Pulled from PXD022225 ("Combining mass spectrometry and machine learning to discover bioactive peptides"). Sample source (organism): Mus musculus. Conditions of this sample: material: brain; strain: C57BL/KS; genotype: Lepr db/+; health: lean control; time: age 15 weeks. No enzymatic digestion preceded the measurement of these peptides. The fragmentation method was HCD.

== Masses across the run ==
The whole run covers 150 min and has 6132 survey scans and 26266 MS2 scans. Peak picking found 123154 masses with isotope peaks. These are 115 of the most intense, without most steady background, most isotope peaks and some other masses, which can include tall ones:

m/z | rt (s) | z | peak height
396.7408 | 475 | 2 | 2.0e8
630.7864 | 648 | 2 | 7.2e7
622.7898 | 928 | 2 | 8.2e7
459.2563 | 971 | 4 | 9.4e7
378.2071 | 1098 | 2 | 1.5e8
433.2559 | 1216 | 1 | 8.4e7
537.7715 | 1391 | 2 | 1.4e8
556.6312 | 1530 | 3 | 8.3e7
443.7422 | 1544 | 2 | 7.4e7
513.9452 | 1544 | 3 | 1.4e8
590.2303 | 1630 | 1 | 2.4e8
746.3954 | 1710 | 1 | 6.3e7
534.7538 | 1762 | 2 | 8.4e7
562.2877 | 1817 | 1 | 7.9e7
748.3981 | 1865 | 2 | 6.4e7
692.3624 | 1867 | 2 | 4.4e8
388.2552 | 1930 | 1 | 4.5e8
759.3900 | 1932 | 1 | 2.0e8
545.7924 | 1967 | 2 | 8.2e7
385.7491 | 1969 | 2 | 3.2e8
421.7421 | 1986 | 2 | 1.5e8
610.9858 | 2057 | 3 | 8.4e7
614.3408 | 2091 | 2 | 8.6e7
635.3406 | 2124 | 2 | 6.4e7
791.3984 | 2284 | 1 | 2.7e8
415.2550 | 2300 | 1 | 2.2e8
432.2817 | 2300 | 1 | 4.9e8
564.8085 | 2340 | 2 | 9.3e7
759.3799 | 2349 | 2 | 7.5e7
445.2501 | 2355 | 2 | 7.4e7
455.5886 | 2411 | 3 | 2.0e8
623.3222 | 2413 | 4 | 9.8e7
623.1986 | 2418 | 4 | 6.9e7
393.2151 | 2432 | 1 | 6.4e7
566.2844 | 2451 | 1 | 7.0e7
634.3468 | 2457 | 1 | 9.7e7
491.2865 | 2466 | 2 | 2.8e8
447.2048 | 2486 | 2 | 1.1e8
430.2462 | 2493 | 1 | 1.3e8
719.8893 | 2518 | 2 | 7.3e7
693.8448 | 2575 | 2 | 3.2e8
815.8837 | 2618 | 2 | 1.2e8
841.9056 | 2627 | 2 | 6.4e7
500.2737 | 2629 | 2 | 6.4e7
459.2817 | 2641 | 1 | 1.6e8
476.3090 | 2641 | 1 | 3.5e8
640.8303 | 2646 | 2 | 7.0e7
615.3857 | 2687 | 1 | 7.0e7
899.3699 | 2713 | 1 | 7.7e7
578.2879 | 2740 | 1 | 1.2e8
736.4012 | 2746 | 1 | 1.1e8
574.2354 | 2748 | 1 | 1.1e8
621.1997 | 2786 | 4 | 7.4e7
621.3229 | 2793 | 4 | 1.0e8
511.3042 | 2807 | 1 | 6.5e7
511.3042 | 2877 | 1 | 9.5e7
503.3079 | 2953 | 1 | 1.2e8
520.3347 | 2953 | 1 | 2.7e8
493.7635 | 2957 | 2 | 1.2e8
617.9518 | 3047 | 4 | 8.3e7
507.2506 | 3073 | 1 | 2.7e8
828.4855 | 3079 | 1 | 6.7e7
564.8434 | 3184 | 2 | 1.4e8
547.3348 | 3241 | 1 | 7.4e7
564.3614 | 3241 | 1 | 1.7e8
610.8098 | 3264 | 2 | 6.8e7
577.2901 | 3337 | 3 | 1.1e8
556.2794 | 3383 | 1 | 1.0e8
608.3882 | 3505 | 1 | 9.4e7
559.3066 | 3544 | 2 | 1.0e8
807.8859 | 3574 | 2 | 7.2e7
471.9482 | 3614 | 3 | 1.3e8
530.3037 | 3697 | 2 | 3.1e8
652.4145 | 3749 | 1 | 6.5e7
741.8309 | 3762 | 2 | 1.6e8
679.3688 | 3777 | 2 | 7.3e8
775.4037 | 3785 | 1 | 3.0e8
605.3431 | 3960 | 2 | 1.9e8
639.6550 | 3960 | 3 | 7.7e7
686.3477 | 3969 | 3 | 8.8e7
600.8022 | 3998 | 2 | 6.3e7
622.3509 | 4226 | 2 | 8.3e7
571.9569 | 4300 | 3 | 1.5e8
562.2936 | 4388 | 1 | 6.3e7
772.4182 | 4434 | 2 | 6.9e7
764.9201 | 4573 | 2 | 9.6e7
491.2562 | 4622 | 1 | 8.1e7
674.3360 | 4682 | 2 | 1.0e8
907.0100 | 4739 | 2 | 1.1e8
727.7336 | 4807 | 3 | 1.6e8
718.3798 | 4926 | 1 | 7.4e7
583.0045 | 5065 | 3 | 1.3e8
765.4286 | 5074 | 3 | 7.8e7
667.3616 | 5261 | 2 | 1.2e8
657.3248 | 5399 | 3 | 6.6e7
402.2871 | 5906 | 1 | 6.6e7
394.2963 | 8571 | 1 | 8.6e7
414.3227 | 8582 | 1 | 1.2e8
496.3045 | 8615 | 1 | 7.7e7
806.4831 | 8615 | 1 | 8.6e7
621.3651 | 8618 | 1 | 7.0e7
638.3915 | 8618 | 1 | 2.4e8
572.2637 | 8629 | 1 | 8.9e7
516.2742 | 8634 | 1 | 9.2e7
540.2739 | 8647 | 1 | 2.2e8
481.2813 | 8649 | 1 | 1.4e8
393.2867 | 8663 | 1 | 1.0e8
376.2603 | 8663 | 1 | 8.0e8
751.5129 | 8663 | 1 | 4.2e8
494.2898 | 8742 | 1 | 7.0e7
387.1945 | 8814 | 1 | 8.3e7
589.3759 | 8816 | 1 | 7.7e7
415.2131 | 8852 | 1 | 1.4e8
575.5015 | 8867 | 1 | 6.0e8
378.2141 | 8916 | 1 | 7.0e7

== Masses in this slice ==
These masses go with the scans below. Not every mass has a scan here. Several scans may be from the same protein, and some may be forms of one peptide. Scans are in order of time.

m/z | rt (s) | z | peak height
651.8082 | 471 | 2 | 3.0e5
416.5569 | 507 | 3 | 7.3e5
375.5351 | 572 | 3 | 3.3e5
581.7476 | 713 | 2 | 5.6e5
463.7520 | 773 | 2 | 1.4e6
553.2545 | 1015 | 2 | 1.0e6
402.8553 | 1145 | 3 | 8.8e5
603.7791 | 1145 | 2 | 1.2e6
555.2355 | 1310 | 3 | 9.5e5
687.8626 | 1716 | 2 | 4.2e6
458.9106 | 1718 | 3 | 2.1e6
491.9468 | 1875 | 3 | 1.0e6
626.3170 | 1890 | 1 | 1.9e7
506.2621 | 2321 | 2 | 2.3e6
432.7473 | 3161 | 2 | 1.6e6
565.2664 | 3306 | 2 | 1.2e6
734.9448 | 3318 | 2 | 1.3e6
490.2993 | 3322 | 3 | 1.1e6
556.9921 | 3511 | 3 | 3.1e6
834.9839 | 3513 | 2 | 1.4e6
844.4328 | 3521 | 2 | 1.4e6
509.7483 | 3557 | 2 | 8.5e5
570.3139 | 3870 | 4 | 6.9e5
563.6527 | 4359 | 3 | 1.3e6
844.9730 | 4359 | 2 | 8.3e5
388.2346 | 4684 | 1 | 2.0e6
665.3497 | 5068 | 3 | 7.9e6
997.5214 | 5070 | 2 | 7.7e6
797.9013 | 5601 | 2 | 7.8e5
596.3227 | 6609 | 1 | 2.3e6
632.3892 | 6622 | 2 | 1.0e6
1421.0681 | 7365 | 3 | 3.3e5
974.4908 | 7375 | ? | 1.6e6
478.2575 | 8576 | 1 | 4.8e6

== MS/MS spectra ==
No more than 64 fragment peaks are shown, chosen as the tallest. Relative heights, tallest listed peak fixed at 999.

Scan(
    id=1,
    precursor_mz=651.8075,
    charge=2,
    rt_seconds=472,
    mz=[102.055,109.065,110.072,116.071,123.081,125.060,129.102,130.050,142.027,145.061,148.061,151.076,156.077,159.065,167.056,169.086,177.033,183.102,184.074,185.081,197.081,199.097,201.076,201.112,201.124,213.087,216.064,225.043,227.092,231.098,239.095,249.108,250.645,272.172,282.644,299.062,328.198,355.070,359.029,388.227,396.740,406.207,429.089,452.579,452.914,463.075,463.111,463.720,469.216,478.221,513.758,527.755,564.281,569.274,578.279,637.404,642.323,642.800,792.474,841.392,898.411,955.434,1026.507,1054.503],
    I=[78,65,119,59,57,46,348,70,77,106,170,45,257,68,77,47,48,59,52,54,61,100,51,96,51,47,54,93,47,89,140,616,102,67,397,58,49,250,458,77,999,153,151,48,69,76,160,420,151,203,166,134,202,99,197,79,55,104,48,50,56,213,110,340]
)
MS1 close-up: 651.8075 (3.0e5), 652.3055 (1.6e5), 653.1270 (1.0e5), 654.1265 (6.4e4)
Leading candidate: PRGGGSGGGTGGGVTE
Assignment confidence: 0.90
Source protein: Transcription factor JunB (Junb, P09450)
Identified fragments:
249.108	y(2)
1054.503	b(14)
955.434	b(13)
478.221	b(13)++
578.279	b(15)++
148.061	y(1)
469.216	b(13)-H2O++
527.755	b(14)++
1026.507	a(14)
642.800	precursor-H2O++
569.274	b(7)
231.098	y(2)-H2O
102.055	immonium E
130.050	y(1)-H2O
898.411	b(12)
841.392	b(11)

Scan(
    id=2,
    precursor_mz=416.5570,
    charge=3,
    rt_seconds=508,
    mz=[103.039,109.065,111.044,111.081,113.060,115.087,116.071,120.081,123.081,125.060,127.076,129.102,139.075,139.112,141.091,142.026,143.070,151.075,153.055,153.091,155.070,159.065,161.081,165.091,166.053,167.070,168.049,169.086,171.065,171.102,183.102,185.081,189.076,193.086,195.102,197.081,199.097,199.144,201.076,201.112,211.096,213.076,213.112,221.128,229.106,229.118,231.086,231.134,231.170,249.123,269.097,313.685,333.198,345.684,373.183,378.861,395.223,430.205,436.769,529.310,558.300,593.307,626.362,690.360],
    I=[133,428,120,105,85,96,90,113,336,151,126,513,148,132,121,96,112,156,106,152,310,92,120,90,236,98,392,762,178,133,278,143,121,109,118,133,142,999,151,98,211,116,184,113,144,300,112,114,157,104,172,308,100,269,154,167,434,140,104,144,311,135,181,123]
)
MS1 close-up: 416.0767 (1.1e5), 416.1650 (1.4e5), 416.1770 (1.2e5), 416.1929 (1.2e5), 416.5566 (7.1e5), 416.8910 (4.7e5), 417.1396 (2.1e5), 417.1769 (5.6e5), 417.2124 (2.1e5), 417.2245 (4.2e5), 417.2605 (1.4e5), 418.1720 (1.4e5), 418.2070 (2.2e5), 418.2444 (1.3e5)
Leading candidate: TRDGKPSARM(+15.99)L
Assignment confidence: 0.90
Source protein: Pyridoxine-5'-phosphate oxidase (Pnpo, Q91XF0)
Identified fragments:
395.223	precursor-CH4SO+++
558.300	b(5)
313.685	y(6)-CH4SO++
345.684	y(6)++
626.362	y(6)-CH4SO
373.183	b(3)
529.310	y(5)-CH4SO
430.205	b(4)
593.307	y(5)
690.360	y(6)

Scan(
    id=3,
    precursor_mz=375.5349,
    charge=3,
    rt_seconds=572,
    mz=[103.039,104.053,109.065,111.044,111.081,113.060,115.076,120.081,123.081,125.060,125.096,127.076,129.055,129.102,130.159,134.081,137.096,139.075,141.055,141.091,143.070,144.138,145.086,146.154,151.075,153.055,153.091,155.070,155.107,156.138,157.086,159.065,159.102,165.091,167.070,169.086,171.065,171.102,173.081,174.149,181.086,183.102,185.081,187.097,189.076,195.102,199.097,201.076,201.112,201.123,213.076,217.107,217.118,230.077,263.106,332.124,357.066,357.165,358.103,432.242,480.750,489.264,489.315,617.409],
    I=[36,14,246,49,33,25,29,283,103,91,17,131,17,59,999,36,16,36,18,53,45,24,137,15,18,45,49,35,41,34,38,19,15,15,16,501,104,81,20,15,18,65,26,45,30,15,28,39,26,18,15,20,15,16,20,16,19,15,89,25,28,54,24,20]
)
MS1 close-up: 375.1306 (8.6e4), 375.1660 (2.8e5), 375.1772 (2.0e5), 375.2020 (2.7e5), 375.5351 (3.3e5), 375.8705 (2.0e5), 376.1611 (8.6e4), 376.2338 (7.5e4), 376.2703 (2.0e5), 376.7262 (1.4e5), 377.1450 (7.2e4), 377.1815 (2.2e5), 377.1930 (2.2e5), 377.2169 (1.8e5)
Leading candidate: FNDMKVRKS
Assignment confidence: 0.90
Source protein: Cofilin-1 (Cfl1, P18760) (or a close relative)
Identified fragments:
120.081	immonium F
489.264	y(8)++
480.750	y(8)-NH3++
432.242	y(7)++
489.315	y(4)
617.409	y(5)
217.118	y(2)-NH3
104.053	immonium M

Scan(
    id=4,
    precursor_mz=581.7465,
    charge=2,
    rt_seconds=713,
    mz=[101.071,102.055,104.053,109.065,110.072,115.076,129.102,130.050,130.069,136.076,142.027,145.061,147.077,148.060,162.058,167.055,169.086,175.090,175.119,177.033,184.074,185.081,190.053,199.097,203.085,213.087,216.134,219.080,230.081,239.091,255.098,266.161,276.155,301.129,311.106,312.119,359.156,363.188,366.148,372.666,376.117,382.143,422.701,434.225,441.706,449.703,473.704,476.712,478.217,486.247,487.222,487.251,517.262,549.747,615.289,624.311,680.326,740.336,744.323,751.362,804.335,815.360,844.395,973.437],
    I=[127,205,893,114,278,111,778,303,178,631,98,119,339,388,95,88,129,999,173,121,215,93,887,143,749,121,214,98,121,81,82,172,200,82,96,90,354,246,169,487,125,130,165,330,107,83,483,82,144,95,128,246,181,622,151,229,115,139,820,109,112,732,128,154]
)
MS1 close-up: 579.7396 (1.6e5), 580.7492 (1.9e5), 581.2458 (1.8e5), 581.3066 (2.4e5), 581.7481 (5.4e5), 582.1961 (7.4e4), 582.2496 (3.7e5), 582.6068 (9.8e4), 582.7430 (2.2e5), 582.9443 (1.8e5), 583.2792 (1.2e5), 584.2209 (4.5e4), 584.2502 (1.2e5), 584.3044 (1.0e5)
Leading candidate: (+42.01)-M(+15.99)EGYHKPDQ
Assignment confidence: 0.99
Source protein: Transketolase (Tkt, P40142)
Identified fragments:
104.053	immonium M
190.053	b(1)
136.076	immonium Y
549.747	precursor-CH4SO++
359.156	y(3)
147.077	y(1)
130.050	y(1)-NH3
110.072	immonium H
487.251	y(4)
624.311	y(5)
102.055	immonium E
422.701	y(7)++
973.437	y(8)
478.217	y(8)-H2O++
740.336	b(6)-CH4SO
844.395	y(7)
487.222	y(8)++
101.071	immonium Q
376.117	b(3)
804.335	b(6)
162.058	a(1)
486.247	int. GYHK
312.119	b(3)-CH4SO
255.098	b(2)-CH4SO

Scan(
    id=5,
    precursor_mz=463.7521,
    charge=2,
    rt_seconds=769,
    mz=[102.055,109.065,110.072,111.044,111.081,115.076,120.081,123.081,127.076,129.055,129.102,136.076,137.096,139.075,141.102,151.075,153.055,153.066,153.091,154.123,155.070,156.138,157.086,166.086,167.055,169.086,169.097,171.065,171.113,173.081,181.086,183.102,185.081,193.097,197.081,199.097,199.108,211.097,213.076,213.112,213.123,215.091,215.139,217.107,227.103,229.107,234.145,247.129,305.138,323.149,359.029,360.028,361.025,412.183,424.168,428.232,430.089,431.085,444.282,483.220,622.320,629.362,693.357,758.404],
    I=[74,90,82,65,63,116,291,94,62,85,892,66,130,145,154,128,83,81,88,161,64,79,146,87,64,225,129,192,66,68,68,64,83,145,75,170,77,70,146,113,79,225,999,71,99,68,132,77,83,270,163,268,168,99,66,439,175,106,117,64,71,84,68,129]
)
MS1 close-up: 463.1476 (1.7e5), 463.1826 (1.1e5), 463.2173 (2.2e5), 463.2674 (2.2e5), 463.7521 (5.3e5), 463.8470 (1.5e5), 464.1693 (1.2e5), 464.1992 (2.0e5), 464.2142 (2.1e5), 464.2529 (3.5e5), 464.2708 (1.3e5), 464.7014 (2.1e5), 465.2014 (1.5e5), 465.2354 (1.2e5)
Leading candidate: APENAPLKS
Assignment confidence: 0.99
Source protein: Cofilin-1 (Cfl1, P18760)
Identified fragments:
428.232	y(8)++
141.102	a(2)
234.145	y(2)
169.097	b(2)
758.404	y(7)
444.282	y(4)
412.183	b(4)
629.362	y(6)
102.055	immonium E
693.357	b(7)
483.220	b(5)

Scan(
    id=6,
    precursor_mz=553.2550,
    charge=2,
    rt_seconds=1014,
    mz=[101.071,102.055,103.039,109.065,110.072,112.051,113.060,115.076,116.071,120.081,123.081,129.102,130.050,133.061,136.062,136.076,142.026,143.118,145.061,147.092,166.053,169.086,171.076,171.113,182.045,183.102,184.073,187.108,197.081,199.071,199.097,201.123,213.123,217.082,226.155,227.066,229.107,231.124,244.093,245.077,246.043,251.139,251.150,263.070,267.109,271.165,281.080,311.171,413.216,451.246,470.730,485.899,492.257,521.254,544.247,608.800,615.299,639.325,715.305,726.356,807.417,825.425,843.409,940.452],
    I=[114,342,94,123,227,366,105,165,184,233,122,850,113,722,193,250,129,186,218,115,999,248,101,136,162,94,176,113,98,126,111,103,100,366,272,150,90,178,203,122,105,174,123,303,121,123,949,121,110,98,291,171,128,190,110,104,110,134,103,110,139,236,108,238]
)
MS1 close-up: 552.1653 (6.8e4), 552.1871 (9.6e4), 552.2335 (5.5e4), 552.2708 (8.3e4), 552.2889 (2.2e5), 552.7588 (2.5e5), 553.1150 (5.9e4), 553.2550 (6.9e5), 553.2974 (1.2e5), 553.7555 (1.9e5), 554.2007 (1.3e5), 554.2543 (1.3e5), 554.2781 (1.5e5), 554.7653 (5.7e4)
Leading candidate: PKHEFSVDM(+15.99)
Assignment confidence: 0.99
Source protein: Copper transport protein ATOX1 (Atox1, O08997)
Identified fragments:
166.053	y(1)
281.080	y(2)
217.082	y(2)-CH4SO
102.055	immonium E
263.070	y(2)-H2O
470.730	b(8)++
226.155	b(2)
940.452	b(8)
825.425	b(7)
120.081	immonium F
110.072	immonium H
521.254	precursor-CH4SO++
807.417	b(7)-H2O
639.325	b(5)
492.257	b(4)
413.216	b(7)++
544.247	precursor-H2O++
726.356	b(6)

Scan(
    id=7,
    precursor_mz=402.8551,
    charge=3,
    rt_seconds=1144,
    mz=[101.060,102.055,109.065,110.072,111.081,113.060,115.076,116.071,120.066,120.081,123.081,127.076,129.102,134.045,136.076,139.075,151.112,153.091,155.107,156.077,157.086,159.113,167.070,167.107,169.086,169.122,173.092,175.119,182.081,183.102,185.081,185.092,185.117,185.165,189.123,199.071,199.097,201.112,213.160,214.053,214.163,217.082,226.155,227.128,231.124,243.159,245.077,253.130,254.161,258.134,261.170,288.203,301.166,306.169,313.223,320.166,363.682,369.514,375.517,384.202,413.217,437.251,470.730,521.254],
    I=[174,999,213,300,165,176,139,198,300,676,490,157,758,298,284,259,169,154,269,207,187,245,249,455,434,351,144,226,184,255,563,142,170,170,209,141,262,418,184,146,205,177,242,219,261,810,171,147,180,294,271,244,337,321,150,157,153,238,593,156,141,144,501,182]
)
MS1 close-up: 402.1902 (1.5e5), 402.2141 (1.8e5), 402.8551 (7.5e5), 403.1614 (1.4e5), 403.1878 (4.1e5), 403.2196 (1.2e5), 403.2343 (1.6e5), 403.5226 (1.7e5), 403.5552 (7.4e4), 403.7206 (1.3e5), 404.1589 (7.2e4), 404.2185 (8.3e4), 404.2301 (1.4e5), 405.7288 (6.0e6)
Against scan 6, this peptide measures about 101.05 Da heavier. Recurring here: that scan's b(2), b(7)++ and b(8)++.
Leading candidate: PKHEFSVDM(+15.99)T
Assignment confidence: 0.99
Source protein: Copper transport protein ATOX1 (Atox1, O08997)
Identified fragments:
102.055	y(1)-H2O
120.081	immonium F
470.730	b(8)++
110.072	immonium H
120.066	y(1)
226.155	b(2)
320.166	b(5)++
363.682	b(6)++
413.217	b(7)++

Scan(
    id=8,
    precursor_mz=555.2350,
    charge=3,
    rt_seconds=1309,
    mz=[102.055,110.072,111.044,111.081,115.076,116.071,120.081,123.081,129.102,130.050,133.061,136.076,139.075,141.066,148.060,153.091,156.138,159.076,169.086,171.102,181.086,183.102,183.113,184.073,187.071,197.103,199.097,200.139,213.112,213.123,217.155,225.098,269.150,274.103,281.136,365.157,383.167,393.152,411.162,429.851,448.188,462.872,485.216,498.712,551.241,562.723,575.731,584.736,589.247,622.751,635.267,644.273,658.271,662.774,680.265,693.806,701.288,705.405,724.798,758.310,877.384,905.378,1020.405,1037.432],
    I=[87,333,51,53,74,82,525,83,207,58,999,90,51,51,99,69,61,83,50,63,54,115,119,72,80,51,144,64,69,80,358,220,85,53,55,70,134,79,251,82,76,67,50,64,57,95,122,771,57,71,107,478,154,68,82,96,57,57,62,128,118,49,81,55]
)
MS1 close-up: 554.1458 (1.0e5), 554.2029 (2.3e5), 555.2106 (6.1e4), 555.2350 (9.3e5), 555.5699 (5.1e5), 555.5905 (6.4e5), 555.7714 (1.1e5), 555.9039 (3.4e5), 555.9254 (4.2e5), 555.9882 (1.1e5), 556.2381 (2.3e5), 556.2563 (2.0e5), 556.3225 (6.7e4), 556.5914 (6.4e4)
Leading candidate: no confident match

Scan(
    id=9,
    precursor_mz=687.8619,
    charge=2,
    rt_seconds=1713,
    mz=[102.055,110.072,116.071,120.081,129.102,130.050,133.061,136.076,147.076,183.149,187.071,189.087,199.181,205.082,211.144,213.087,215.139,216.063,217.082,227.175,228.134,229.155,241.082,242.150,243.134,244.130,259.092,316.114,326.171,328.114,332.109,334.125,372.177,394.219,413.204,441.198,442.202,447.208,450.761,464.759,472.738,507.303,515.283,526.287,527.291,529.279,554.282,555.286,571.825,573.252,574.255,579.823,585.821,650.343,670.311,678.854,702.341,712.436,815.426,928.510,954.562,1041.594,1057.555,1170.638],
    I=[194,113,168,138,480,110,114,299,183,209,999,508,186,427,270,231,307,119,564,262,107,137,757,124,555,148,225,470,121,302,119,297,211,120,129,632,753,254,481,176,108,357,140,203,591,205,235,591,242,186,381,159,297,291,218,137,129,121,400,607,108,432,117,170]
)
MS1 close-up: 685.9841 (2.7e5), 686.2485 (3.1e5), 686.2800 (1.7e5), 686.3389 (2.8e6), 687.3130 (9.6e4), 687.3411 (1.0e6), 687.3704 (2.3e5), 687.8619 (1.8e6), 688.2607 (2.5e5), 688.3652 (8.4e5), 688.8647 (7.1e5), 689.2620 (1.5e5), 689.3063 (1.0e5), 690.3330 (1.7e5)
Leading candidate: SEDKKNIILEEG
Assignment confidence: 0.99
Source protein: Cofilin-1 (Cfl1, P18760)
Identified fragments:
187.071	y(2)-H2O
928.510	b(8)
217.082	b(2)
189.087	a(2)
316.114	y(3)-H2O
1041.594	b(9)
205.082	y(2)
815.426	b(7)
334.125	y(3)
585.821	b(10)++
650.343	b(11)++
447.208	y(4)
372.177	int. LEE
102.055	immonium E
464.759	b(8)++
1170.638	b(10)
579.823	y(10)++
678.854	precursor-H2O++
702.341	b(6)
332.109	b(3)

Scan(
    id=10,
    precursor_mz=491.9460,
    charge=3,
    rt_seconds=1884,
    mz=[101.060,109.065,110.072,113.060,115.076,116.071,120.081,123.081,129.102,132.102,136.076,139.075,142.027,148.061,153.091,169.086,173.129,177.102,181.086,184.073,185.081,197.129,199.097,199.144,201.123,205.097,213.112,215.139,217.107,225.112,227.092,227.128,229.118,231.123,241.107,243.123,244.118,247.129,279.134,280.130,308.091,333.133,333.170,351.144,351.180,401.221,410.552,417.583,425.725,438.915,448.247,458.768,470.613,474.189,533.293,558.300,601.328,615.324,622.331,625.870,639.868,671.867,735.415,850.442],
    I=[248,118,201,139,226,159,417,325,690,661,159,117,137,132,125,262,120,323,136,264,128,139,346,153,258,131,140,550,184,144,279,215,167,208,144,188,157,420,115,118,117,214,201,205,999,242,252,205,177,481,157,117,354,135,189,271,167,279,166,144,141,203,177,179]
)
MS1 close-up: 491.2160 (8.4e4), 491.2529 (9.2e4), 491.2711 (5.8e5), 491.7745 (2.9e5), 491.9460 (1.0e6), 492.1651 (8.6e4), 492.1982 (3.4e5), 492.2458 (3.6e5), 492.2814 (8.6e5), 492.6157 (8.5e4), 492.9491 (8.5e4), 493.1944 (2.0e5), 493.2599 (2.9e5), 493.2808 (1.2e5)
Leading candidate: TRDGKPSARM(+15.99)LLL
Assignment confidence: 0.90
Source protein: Pyridoxine-5'-phosphate oxidase (Pnpo, Q91XF0)
Identified fragments:
132.102	y(1)
470.613	precursor-CH4SO+++
615.324	b(11)++
558.300	b(5)
671.867	b(12)++
458.768	y(8)++

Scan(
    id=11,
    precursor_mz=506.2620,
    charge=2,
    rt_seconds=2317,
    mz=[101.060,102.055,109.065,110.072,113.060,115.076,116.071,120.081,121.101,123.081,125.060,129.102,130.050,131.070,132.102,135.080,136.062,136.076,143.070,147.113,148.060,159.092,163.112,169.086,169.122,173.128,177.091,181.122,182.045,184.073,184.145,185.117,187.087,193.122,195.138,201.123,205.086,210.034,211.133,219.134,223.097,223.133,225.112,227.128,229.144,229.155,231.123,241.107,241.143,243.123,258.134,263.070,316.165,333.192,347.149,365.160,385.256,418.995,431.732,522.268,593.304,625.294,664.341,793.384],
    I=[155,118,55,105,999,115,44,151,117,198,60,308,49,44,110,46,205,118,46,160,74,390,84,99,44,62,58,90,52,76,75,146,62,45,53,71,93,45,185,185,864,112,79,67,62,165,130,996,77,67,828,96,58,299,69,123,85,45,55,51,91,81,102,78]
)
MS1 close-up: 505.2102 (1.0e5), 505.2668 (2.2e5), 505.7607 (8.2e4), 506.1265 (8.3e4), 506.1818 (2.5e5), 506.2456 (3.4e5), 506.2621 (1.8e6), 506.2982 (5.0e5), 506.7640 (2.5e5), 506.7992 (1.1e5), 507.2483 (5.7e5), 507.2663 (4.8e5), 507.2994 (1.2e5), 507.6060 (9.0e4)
Leading candidate: HEALAAAESL
Assignment confidence: 0.90
Source protein: Transketolase (Tkt, P40142)
Identified fragments:
219.134	y(2)
102.055	immonium E
132.102	y(1)
110.072	immonium H
664.341	b(7)
593.304	b(6)
793.384	b(8)
201.123	y(2)-H2O
522.268	b(5)

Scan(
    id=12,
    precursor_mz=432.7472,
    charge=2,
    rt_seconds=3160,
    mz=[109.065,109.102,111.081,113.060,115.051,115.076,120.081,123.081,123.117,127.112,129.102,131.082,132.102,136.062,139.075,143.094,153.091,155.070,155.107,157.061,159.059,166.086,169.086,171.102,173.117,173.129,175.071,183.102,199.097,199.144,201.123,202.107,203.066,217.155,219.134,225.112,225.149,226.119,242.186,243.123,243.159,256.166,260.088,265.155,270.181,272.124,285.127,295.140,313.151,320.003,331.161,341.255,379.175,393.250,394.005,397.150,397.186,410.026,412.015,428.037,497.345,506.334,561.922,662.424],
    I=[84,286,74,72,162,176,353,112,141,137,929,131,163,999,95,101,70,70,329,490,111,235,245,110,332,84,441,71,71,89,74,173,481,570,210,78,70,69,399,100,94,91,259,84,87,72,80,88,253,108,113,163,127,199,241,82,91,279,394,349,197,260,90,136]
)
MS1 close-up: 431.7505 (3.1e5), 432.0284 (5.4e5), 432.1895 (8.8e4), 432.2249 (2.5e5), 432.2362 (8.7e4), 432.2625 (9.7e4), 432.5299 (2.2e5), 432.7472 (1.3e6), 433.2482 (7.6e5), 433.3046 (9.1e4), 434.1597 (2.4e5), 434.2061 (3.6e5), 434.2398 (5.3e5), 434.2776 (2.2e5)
Leading candidate: SDGVIKVF
Assignment confidence: 0.99
Source protein: Cofilin-1 (Cfl1, P18760)
Identified fragments:
203.066	b(2)
175.071	a(2)
120.081	immonium F
506.334	y(4)
260.088	b(3)
166.086	y(1)
393.250	y(3)
662.424	y(6)
265.155	y(2)

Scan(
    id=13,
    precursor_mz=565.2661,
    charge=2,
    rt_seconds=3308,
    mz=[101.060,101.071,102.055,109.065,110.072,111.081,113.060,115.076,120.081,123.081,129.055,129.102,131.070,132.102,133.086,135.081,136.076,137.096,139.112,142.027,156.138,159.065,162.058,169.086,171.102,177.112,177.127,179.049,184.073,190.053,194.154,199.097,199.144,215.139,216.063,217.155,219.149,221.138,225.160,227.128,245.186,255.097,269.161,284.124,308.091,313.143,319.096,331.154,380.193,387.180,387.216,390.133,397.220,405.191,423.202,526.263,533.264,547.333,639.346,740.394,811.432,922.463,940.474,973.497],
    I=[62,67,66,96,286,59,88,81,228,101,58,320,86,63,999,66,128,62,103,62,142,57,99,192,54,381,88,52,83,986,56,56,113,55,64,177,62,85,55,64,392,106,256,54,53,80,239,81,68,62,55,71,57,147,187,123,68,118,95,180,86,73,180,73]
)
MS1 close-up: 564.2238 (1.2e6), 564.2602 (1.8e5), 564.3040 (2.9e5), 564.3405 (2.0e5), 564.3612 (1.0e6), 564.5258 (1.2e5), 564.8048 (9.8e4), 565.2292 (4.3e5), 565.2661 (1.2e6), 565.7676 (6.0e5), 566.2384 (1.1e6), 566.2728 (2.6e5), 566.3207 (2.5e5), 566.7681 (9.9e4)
Leading candidate: (+42.01)-M(+15.99)EATLEQHL
Assignment confidence: 0.99
Source protein: Ragulator complex protein LAMTOR5 (Lamtor5, Q9D1L9)
Identified fragments:
190.053	b(1)
110.072	immonium H
269.161	y(2)
319.096	b(2)
740.394	y(6)
940.474	y(8)
526.263	y(4)
255.097	b(2)-CH4SO
162.058	a(1)
639.346	y(5)
811.432	y(7)
922.463	y(8)-H2O
390.133	b(3)
533.264	precursor-CH4SO++
380.193	y(3)-NH3
101.071	immonium Q
102.055	immonium E
132.102	y(1)
397.220	y(3)

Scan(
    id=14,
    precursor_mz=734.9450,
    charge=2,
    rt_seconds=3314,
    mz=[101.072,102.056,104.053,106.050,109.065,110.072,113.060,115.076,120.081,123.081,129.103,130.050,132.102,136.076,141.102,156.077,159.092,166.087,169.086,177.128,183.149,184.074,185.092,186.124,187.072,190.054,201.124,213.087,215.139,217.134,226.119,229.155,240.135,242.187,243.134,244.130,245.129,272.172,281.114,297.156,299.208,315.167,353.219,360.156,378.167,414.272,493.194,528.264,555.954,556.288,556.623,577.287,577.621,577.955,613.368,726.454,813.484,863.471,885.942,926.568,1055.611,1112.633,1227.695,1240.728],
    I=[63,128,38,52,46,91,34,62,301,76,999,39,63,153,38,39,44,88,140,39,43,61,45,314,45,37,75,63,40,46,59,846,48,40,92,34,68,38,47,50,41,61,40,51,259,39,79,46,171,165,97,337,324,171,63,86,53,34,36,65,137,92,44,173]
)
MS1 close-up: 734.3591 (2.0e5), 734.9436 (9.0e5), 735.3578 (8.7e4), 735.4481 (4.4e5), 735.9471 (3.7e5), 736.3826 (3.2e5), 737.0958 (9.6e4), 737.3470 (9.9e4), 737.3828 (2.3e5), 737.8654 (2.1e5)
Leading candidate: KLGGSAVISLEGKPL
Assignment confidence: 0.99
Source protein: Cofilin-1 (Cfl1, P18760)
Identified fragments:
229.155	y(2)
1240.728	b(13)
1055.611	b(11)
102.056	immonium E
1112.633	b(12)
726.454	b(8)
926.568	b(10)
132.102	y(1)
613.368	b(7)
315.167	int. EGK
813.484	b(9)
297.156	int. EGK-H2O
1227.695	y(13)
299.208	b(3)
242.187	b(2)
414.272	y(4)

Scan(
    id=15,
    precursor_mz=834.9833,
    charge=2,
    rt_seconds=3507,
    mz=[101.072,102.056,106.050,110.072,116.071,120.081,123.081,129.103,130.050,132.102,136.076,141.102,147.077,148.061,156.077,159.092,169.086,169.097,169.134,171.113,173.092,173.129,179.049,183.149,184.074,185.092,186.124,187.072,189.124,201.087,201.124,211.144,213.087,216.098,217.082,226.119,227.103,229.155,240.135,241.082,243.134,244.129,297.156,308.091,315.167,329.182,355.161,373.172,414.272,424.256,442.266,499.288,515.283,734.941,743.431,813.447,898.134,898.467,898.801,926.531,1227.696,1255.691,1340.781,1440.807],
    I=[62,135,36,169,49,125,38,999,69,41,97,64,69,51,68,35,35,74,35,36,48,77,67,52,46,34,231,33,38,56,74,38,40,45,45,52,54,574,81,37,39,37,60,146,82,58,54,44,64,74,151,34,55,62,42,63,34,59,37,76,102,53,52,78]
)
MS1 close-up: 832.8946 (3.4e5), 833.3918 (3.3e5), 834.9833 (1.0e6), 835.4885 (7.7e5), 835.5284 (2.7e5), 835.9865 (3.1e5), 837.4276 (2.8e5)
Relative to scan 14, this peptide measures about 200.08 Da heavier. The peaks in common include scan 14's y(1), y(2), y(4) and y(13). Shifted by that mass: scan 14's b(2) to 442.266 (b(4) here), b(3) to 499.288 (b(5) here), b(7) to 813.447 (b(9) here), b(8) to 926.531 (b(10) here), b(11) to 1255.691 (b(13) here).
Leading candidate: AEKLGGSAVISLEGKPL
Assignment confidence: 0.99
Source protein: Cofilin-1 (Cfl1, P18760)
Identified fragments:
229.155	y(2)
442.266	b(4)
102.056	immonium E
1227.696	y(13)
315.167	int. EGK
1440.807	b(15)
926.531	b(10)
424.256	b(4)-H2O
414.272	y(4)
813.447	b(9)
734.941	y(15)++
297.156	int. EGK-H2O
329.182	b(3)
201.087	b(2)
1255.691	b(13)
1340.781	y(14)
173.092	a(2)
216.098	int. GSA
743.431	y(7)
132.102	y(1)
211.144	y(2)-H2O
499.288	b(5)

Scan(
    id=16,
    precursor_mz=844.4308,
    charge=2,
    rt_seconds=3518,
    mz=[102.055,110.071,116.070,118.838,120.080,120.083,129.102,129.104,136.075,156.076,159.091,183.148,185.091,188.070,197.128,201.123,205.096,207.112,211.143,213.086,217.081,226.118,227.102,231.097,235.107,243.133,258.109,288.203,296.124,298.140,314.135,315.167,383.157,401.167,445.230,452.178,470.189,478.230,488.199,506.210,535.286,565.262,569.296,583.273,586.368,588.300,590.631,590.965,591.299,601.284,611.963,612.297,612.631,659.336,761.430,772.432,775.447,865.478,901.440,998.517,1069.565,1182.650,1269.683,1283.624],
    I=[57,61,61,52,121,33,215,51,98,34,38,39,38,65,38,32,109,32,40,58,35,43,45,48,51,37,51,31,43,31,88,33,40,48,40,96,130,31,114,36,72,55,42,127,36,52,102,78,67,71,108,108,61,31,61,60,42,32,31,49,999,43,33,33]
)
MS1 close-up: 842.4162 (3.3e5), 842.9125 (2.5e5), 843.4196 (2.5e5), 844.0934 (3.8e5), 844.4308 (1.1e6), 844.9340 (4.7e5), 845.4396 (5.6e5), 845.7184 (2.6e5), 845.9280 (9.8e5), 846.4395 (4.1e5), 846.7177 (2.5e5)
Leading candidate: ETTSSIPEAGEGQIRL
Assignment confidence: 0.90
Source protein: Iron-sulfur cluster assembly 2 homolog, mitochondrial (Isca2, Q9DCB8)
Identified fragments:
1069.565	y(10)
488.199	b(5)-H2O
314.135	b(3)-H2O
535.286	y(10)++
601.284	b(6)-H2O
772.432	y(7)
213.086	b(2)-H2O
102.055	a(1)
258.109	int. EAG
231.097	b(2)
401.167	b(4)-H2O
1182.650	y(11)
506.210	b(5)
586.368	y(5)
1269.683	y(12)
288.203	y(2)
298.140	int. PEA

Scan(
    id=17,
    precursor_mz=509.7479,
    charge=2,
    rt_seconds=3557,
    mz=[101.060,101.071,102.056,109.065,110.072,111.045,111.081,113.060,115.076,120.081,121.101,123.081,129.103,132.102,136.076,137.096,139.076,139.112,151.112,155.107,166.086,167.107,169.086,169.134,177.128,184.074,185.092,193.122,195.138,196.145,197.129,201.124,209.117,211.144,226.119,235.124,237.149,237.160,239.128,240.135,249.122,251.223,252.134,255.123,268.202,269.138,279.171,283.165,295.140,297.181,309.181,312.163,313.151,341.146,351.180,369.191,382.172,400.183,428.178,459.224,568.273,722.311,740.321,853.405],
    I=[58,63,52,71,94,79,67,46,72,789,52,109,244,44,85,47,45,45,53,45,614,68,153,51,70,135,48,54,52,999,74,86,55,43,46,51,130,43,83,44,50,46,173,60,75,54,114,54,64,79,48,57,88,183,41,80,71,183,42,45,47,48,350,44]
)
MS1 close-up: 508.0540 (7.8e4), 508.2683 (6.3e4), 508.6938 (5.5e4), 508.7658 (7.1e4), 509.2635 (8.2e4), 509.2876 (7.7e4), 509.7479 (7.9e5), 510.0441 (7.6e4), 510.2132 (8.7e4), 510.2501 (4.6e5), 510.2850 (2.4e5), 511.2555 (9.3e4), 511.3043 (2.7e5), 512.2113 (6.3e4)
Leading candidate: unknown

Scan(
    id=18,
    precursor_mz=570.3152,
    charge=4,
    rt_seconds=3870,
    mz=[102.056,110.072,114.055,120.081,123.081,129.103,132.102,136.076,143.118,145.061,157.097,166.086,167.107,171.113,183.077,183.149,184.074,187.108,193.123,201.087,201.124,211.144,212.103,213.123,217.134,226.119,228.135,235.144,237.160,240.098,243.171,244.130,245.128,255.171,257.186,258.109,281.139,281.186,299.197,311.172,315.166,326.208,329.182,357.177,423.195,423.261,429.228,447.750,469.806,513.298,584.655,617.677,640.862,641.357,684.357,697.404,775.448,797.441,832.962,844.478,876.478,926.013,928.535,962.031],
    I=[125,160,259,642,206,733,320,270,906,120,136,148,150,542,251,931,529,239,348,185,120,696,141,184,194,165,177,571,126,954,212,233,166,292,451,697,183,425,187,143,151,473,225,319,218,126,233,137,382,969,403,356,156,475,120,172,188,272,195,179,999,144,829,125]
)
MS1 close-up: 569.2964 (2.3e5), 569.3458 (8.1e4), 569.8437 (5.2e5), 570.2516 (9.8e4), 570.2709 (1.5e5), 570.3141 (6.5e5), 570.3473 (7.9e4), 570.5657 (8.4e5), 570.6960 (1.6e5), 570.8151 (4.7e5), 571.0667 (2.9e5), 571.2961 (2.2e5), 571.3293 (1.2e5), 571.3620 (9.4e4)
Leading candidate: (+42.01)-ASGVAVSDGVIKVFNDM(+15.99)KVRK
Assignment confidence: 0.99
Source protein: Cofilin-1 (Cfl1, P18760)
Identified fragments:
876.478	y(15)++
240.098	b(3)-H2O
129.103	y(1)-H2O
258.109	b(3)
120.081	immonium F
641.357	y(17)+++
584.655	y(15)+++
617.677	y(16)+++
357.177	b(4)
114.055	b(1)
183.077	b(2)-H2O
244.130	int. SGV
329.182	a(4)
832.962	y(14)++
775.448	y(13)++
201.087	b(2)
844.478	y(15)-CH4SO++
228.135	int. GVA
697.404	y(11)++
226.119	int. SGV-H2O
640.862	y(10)++
315.166	int. SGVA
926.013	y(16)++

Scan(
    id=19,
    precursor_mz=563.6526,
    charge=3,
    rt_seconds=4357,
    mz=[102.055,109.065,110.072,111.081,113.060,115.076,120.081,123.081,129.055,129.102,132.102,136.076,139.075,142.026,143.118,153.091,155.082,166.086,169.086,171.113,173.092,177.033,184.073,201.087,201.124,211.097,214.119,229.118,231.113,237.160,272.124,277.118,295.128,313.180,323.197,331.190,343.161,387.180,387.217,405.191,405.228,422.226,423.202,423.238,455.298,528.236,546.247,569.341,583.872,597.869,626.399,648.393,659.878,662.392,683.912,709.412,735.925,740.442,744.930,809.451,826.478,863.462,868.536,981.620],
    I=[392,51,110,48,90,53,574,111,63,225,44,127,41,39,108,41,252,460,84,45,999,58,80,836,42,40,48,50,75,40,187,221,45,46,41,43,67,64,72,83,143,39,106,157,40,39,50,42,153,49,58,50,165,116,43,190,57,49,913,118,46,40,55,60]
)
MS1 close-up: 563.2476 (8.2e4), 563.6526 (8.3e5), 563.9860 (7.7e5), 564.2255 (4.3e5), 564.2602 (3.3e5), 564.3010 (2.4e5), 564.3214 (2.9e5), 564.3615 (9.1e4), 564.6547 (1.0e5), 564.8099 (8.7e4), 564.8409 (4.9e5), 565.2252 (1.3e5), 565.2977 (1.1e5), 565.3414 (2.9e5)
Leading candidate: AEAVSRVLNKLGGVEF
Assignment confidence: 0.90
Source protein: Copper transport protein ATOX1 (Atox1, O08997)
Identified fragments:
173.092	a(2)
744.930	y(14)++
201.087	b(2)
120.081	immonium F
166.086	y(1)
102.055	immonium E
277.118	y(2)-H2O
709.412	y(13)++
272.124	b(3)
659.878	y(12)++
405.228	b(8)-NH3++
809.451	y(15)++
143.118	int. AV-CO
343.161	int. GGVE
735.925	y(14)-H2O++
229.118	int. VE
214.119	int. GGV
826.478	b(8)
171.113	int. AV
295.128	y(2)
201.124	int. VE-CO
863.462	y(8)
455.298	int. VLNK

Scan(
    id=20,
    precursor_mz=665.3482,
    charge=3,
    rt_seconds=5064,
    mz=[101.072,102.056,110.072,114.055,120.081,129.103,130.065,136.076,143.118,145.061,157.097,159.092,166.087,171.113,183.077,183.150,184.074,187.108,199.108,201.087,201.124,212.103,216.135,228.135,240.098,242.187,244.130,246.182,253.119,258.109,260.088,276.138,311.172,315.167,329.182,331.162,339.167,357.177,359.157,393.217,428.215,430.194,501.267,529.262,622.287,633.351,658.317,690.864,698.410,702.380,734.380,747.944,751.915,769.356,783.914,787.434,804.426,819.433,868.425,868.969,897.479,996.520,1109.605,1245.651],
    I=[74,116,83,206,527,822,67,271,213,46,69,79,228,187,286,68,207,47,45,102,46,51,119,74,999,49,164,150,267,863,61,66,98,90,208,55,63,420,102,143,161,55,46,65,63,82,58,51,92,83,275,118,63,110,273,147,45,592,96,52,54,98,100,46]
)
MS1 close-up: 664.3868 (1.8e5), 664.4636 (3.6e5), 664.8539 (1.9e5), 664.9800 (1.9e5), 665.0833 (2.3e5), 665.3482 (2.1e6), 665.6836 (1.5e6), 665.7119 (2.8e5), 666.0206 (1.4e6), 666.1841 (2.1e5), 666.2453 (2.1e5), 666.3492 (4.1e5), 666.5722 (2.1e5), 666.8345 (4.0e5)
Compared with scan 18, this peptide measures about 284.21 Da lighter. The peaks in common include scan 18's b(1), b(2), b(3) and b(4). Moved by the same mass, divided by the ion's charge: scan 18's y(13)++ to 633.351 (y(11)++ here), y(14)++ to 690.864 (y(12)++ here), y(15)++ to 734.380 (y(13)++ here), y(16)++ to 783.914 (y(14)++ here).
Leading candidate: (+42.01)-ASGVAVSDGVIKVFNDM(+15.99)KV
Assignment confidence: 0.99
Source protein: Cofilin-1 (Cfl1, P18760)
Identified fragments:
240.098	b(3)-H2O
258.109	b(3)
129.103	int. GV-CO
819.433	y(15)++
120.081	immonium F
357.177	b(4)
183.077	b(2)-H2O
734.380	y(13)++
783.914	y(14)++
143.118	int. VA-CO
329.182	a(4)
114.055	b(1)
171.113	int. VA
244.130	int. SGV
428.215	b(5)
246.182	y(2)
787.434	y(15)-CH4SO++
393.217	y(3)
769.356	y(6)
201.087	b(2)
359.157	int. VSDG
1109.605	y(9)
996.520	y(8)
868.425	y(7)
315.167	int. SGVA
702.380	y(13)-CH4SO++
633.351	y(11)++
228.135	int. GVA
157.097	int. GV
276.138	int. M(+15.99)K
751.915	y(14)-CH4SO++
339.167	b(4)-H2O
622.287	y(5)
260.088	int. SDG
897.479	y(17)++
868.969	y(16)++
690.864	y(12)++
242.187	int. IK
187.108	int. VS
145.061	int. SG
804.426	y(7)-CH4SO

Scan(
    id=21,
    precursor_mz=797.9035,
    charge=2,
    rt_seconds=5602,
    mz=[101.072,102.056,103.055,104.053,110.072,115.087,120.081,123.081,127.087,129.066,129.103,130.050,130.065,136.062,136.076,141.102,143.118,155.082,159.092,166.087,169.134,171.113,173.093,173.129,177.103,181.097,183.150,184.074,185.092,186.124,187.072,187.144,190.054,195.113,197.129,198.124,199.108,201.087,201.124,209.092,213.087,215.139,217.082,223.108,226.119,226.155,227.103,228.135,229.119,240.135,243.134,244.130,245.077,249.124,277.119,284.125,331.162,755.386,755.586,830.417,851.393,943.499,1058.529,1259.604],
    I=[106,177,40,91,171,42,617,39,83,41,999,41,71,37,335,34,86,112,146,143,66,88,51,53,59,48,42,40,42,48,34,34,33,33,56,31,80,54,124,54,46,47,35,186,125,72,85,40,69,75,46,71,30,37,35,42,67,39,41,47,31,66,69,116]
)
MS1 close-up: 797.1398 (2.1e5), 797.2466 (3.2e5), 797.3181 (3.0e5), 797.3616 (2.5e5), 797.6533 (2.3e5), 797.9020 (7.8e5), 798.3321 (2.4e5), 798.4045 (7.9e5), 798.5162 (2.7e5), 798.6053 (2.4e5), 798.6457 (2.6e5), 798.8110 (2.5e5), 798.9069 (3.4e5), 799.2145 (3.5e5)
Leading candidate: AESRLSWLDGSGLGF
Assignment confidence: 0.99
Source protein: Methylosome subunit pICln (Clns1a, Q61189)
Identified fragments:
120.081	immonium F
223.108	y(2)
102.056	immonium E
159.092	immonium W
166.087	y(1)
1259.604	b(12)
1058.529	b(9)
943.499	b(8)
201.087	b(2)
173.093	a(2)
830.417	b(7)
228.135	int. GLG

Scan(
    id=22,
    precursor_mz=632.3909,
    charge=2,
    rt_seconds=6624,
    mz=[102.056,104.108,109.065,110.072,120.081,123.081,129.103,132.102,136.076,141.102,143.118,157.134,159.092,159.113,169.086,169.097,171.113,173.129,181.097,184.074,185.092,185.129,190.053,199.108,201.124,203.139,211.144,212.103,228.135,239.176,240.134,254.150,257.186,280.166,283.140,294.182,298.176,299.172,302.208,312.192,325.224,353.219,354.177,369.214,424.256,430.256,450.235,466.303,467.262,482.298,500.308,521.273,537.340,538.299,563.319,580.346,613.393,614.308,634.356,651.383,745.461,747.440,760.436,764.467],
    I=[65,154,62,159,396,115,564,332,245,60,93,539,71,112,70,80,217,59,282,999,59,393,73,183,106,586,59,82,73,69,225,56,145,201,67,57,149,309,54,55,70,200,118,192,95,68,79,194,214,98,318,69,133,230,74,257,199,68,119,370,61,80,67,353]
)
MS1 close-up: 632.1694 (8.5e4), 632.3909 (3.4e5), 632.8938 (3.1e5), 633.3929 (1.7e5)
Leading candidate: AINPAALLPTVAL
Assignment confidence: 0.99
Source protein: WASH complex subunit 2 (Washc2, Q6PGL7)
Identified fragments:
203.139	y(2)
157.134	a(2)
185.129	b(2)
651.383	b(7)
764.467	b(8)
132.102	y(1)
500.308	y(5)
299.172	b(3)
538.299	b(6)
240.134	int. PAA
467.262	b(5)
280.166	int. PTV-H2O
353.219	int. PAAL
613.393	y(6)
466.303	int. PAALL
369.214	int. PTVA
298.176	int. PTV
634.356	b(7)-NH3
354.177	int. NPAA
482.298	y(5)-H2O
747.440	b(8)-NH3
450.235	b(5)-NH3
521.273	b(6)-NH3
283.140	int. NPA
294.182	int. LPT-H2O
312.192	int. LPT
302.208	y(3)

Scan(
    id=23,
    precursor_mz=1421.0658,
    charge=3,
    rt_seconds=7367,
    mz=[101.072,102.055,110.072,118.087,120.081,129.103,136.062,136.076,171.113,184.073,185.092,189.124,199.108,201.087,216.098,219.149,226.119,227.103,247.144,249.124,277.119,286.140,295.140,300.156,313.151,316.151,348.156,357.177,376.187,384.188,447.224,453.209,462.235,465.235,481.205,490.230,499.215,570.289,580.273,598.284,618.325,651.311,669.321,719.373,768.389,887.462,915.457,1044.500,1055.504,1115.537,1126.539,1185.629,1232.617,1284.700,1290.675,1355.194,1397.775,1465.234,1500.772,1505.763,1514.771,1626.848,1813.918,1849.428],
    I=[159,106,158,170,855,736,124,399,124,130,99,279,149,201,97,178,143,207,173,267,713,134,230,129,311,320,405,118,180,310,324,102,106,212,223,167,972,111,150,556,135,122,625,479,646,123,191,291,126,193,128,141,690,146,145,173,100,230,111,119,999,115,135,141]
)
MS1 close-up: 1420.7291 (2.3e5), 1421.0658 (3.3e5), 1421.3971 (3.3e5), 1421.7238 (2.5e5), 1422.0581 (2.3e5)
Leading candidate: not identified

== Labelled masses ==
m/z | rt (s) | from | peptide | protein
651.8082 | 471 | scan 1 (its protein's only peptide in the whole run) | PRGGGSGGGTGGGVTE | Junb (rests on one peptide)
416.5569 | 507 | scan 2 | TRDGKPSARM(+15.99)L | Pnpo
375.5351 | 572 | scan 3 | FNDMKVRKS | Cfl1 (or a close relative)
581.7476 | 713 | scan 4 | (+42.01)-M(+15.99)EGYHKPDQ | Tkt
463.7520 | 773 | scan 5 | APENAPLKS | Cfl1
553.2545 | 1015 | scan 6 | PKHEFSVDM(+15.99) | Atox1
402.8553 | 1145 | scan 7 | PKHEFSVDM(+15.99)T | Atox1
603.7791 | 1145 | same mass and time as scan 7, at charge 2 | PKHEFSVDM(+15.99)T | Atox1
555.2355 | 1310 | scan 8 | not assigned | -
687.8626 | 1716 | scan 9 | SEDKKNIILEEG | Cfl1
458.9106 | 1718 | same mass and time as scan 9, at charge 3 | SEDKKNIILEEG | Cfl1
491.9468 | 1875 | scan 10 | TRDGKPSARM(+15.99)LLL | Pnpo
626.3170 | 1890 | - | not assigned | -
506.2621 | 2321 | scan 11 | HEALAAAESL | Tkt
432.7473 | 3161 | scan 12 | SDGVIKVF | Cfl1
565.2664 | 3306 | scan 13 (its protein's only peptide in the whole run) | (+42.01)-M(+15.99)EATLEQHL | Lamtor5 (rests on one peptide)
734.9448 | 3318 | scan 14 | KLGGSAVISLEGKPL | Cfl1
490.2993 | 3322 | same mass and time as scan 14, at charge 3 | KLGGSAVISLEGKPL | Cfl1
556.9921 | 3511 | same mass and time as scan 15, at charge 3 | AEKLGGSAVISLEGKPL | Cfl1
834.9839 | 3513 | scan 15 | AEKLGGSAVISLEGKPL | Cfl1
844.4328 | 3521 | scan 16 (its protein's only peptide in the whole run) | ETTSSIPEAGEGQIRL | Isca2 (rests on one peptide)
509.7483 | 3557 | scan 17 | not assigned | -
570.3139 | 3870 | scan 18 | (+42.01)-ASGVAVSDGVIKVFNDM(+15.99)KVRK | Cfl1
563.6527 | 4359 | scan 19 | AEAVSRVLNKLGGVEF | Atox1
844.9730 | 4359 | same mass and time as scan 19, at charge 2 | AEAVSRVLNKLGGVEF | Atox1
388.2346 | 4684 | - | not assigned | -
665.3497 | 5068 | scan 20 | (+42.01)-ASGVAVSDGVIKVFNDM(+15.99)KV | Cfl1
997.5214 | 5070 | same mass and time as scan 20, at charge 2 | (+42.01)-ASGVAVSDGVIKVFNDM(+15.99)KV | Cfl1
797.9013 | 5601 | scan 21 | AESRLSWLDGSGLGF | Clns1a
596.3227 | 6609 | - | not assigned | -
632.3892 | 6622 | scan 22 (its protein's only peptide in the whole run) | AINPAALLPTVAL | Washc2 (rests on one peptide)
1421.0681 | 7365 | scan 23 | not assigned | -
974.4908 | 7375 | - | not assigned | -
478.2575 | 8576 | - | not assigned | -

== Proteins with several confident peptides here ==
- Scans 2 and 10: 2 peptides of Pyridoxine-5'-phosphate oxidase (Pnpo, Q91XF0). These scans cover residues 87-99 of its 261 residues.
- Scans 3, 5, 9, 12, 14, 15, 18 and 20: 8 peptides of Cofilin-1 (Cfl1, P18760). These scans cover residues 2-23, 41-52, 105-113 and 150-166 of its 166 residues. 1 of the peptides could also come from a close relative.
- Scans 4 and 11: 2 peptides of Transketolase (Tkt, P40142). These scans cover residues 1-9 and 513-522 of its 623 residues.
- Scans 6, 7 and 19: 3 peptides of Copper transport protein ATOX1 (Atox1, O08997). These scans cover residues 2-11 and 16-31 of its 68 residues.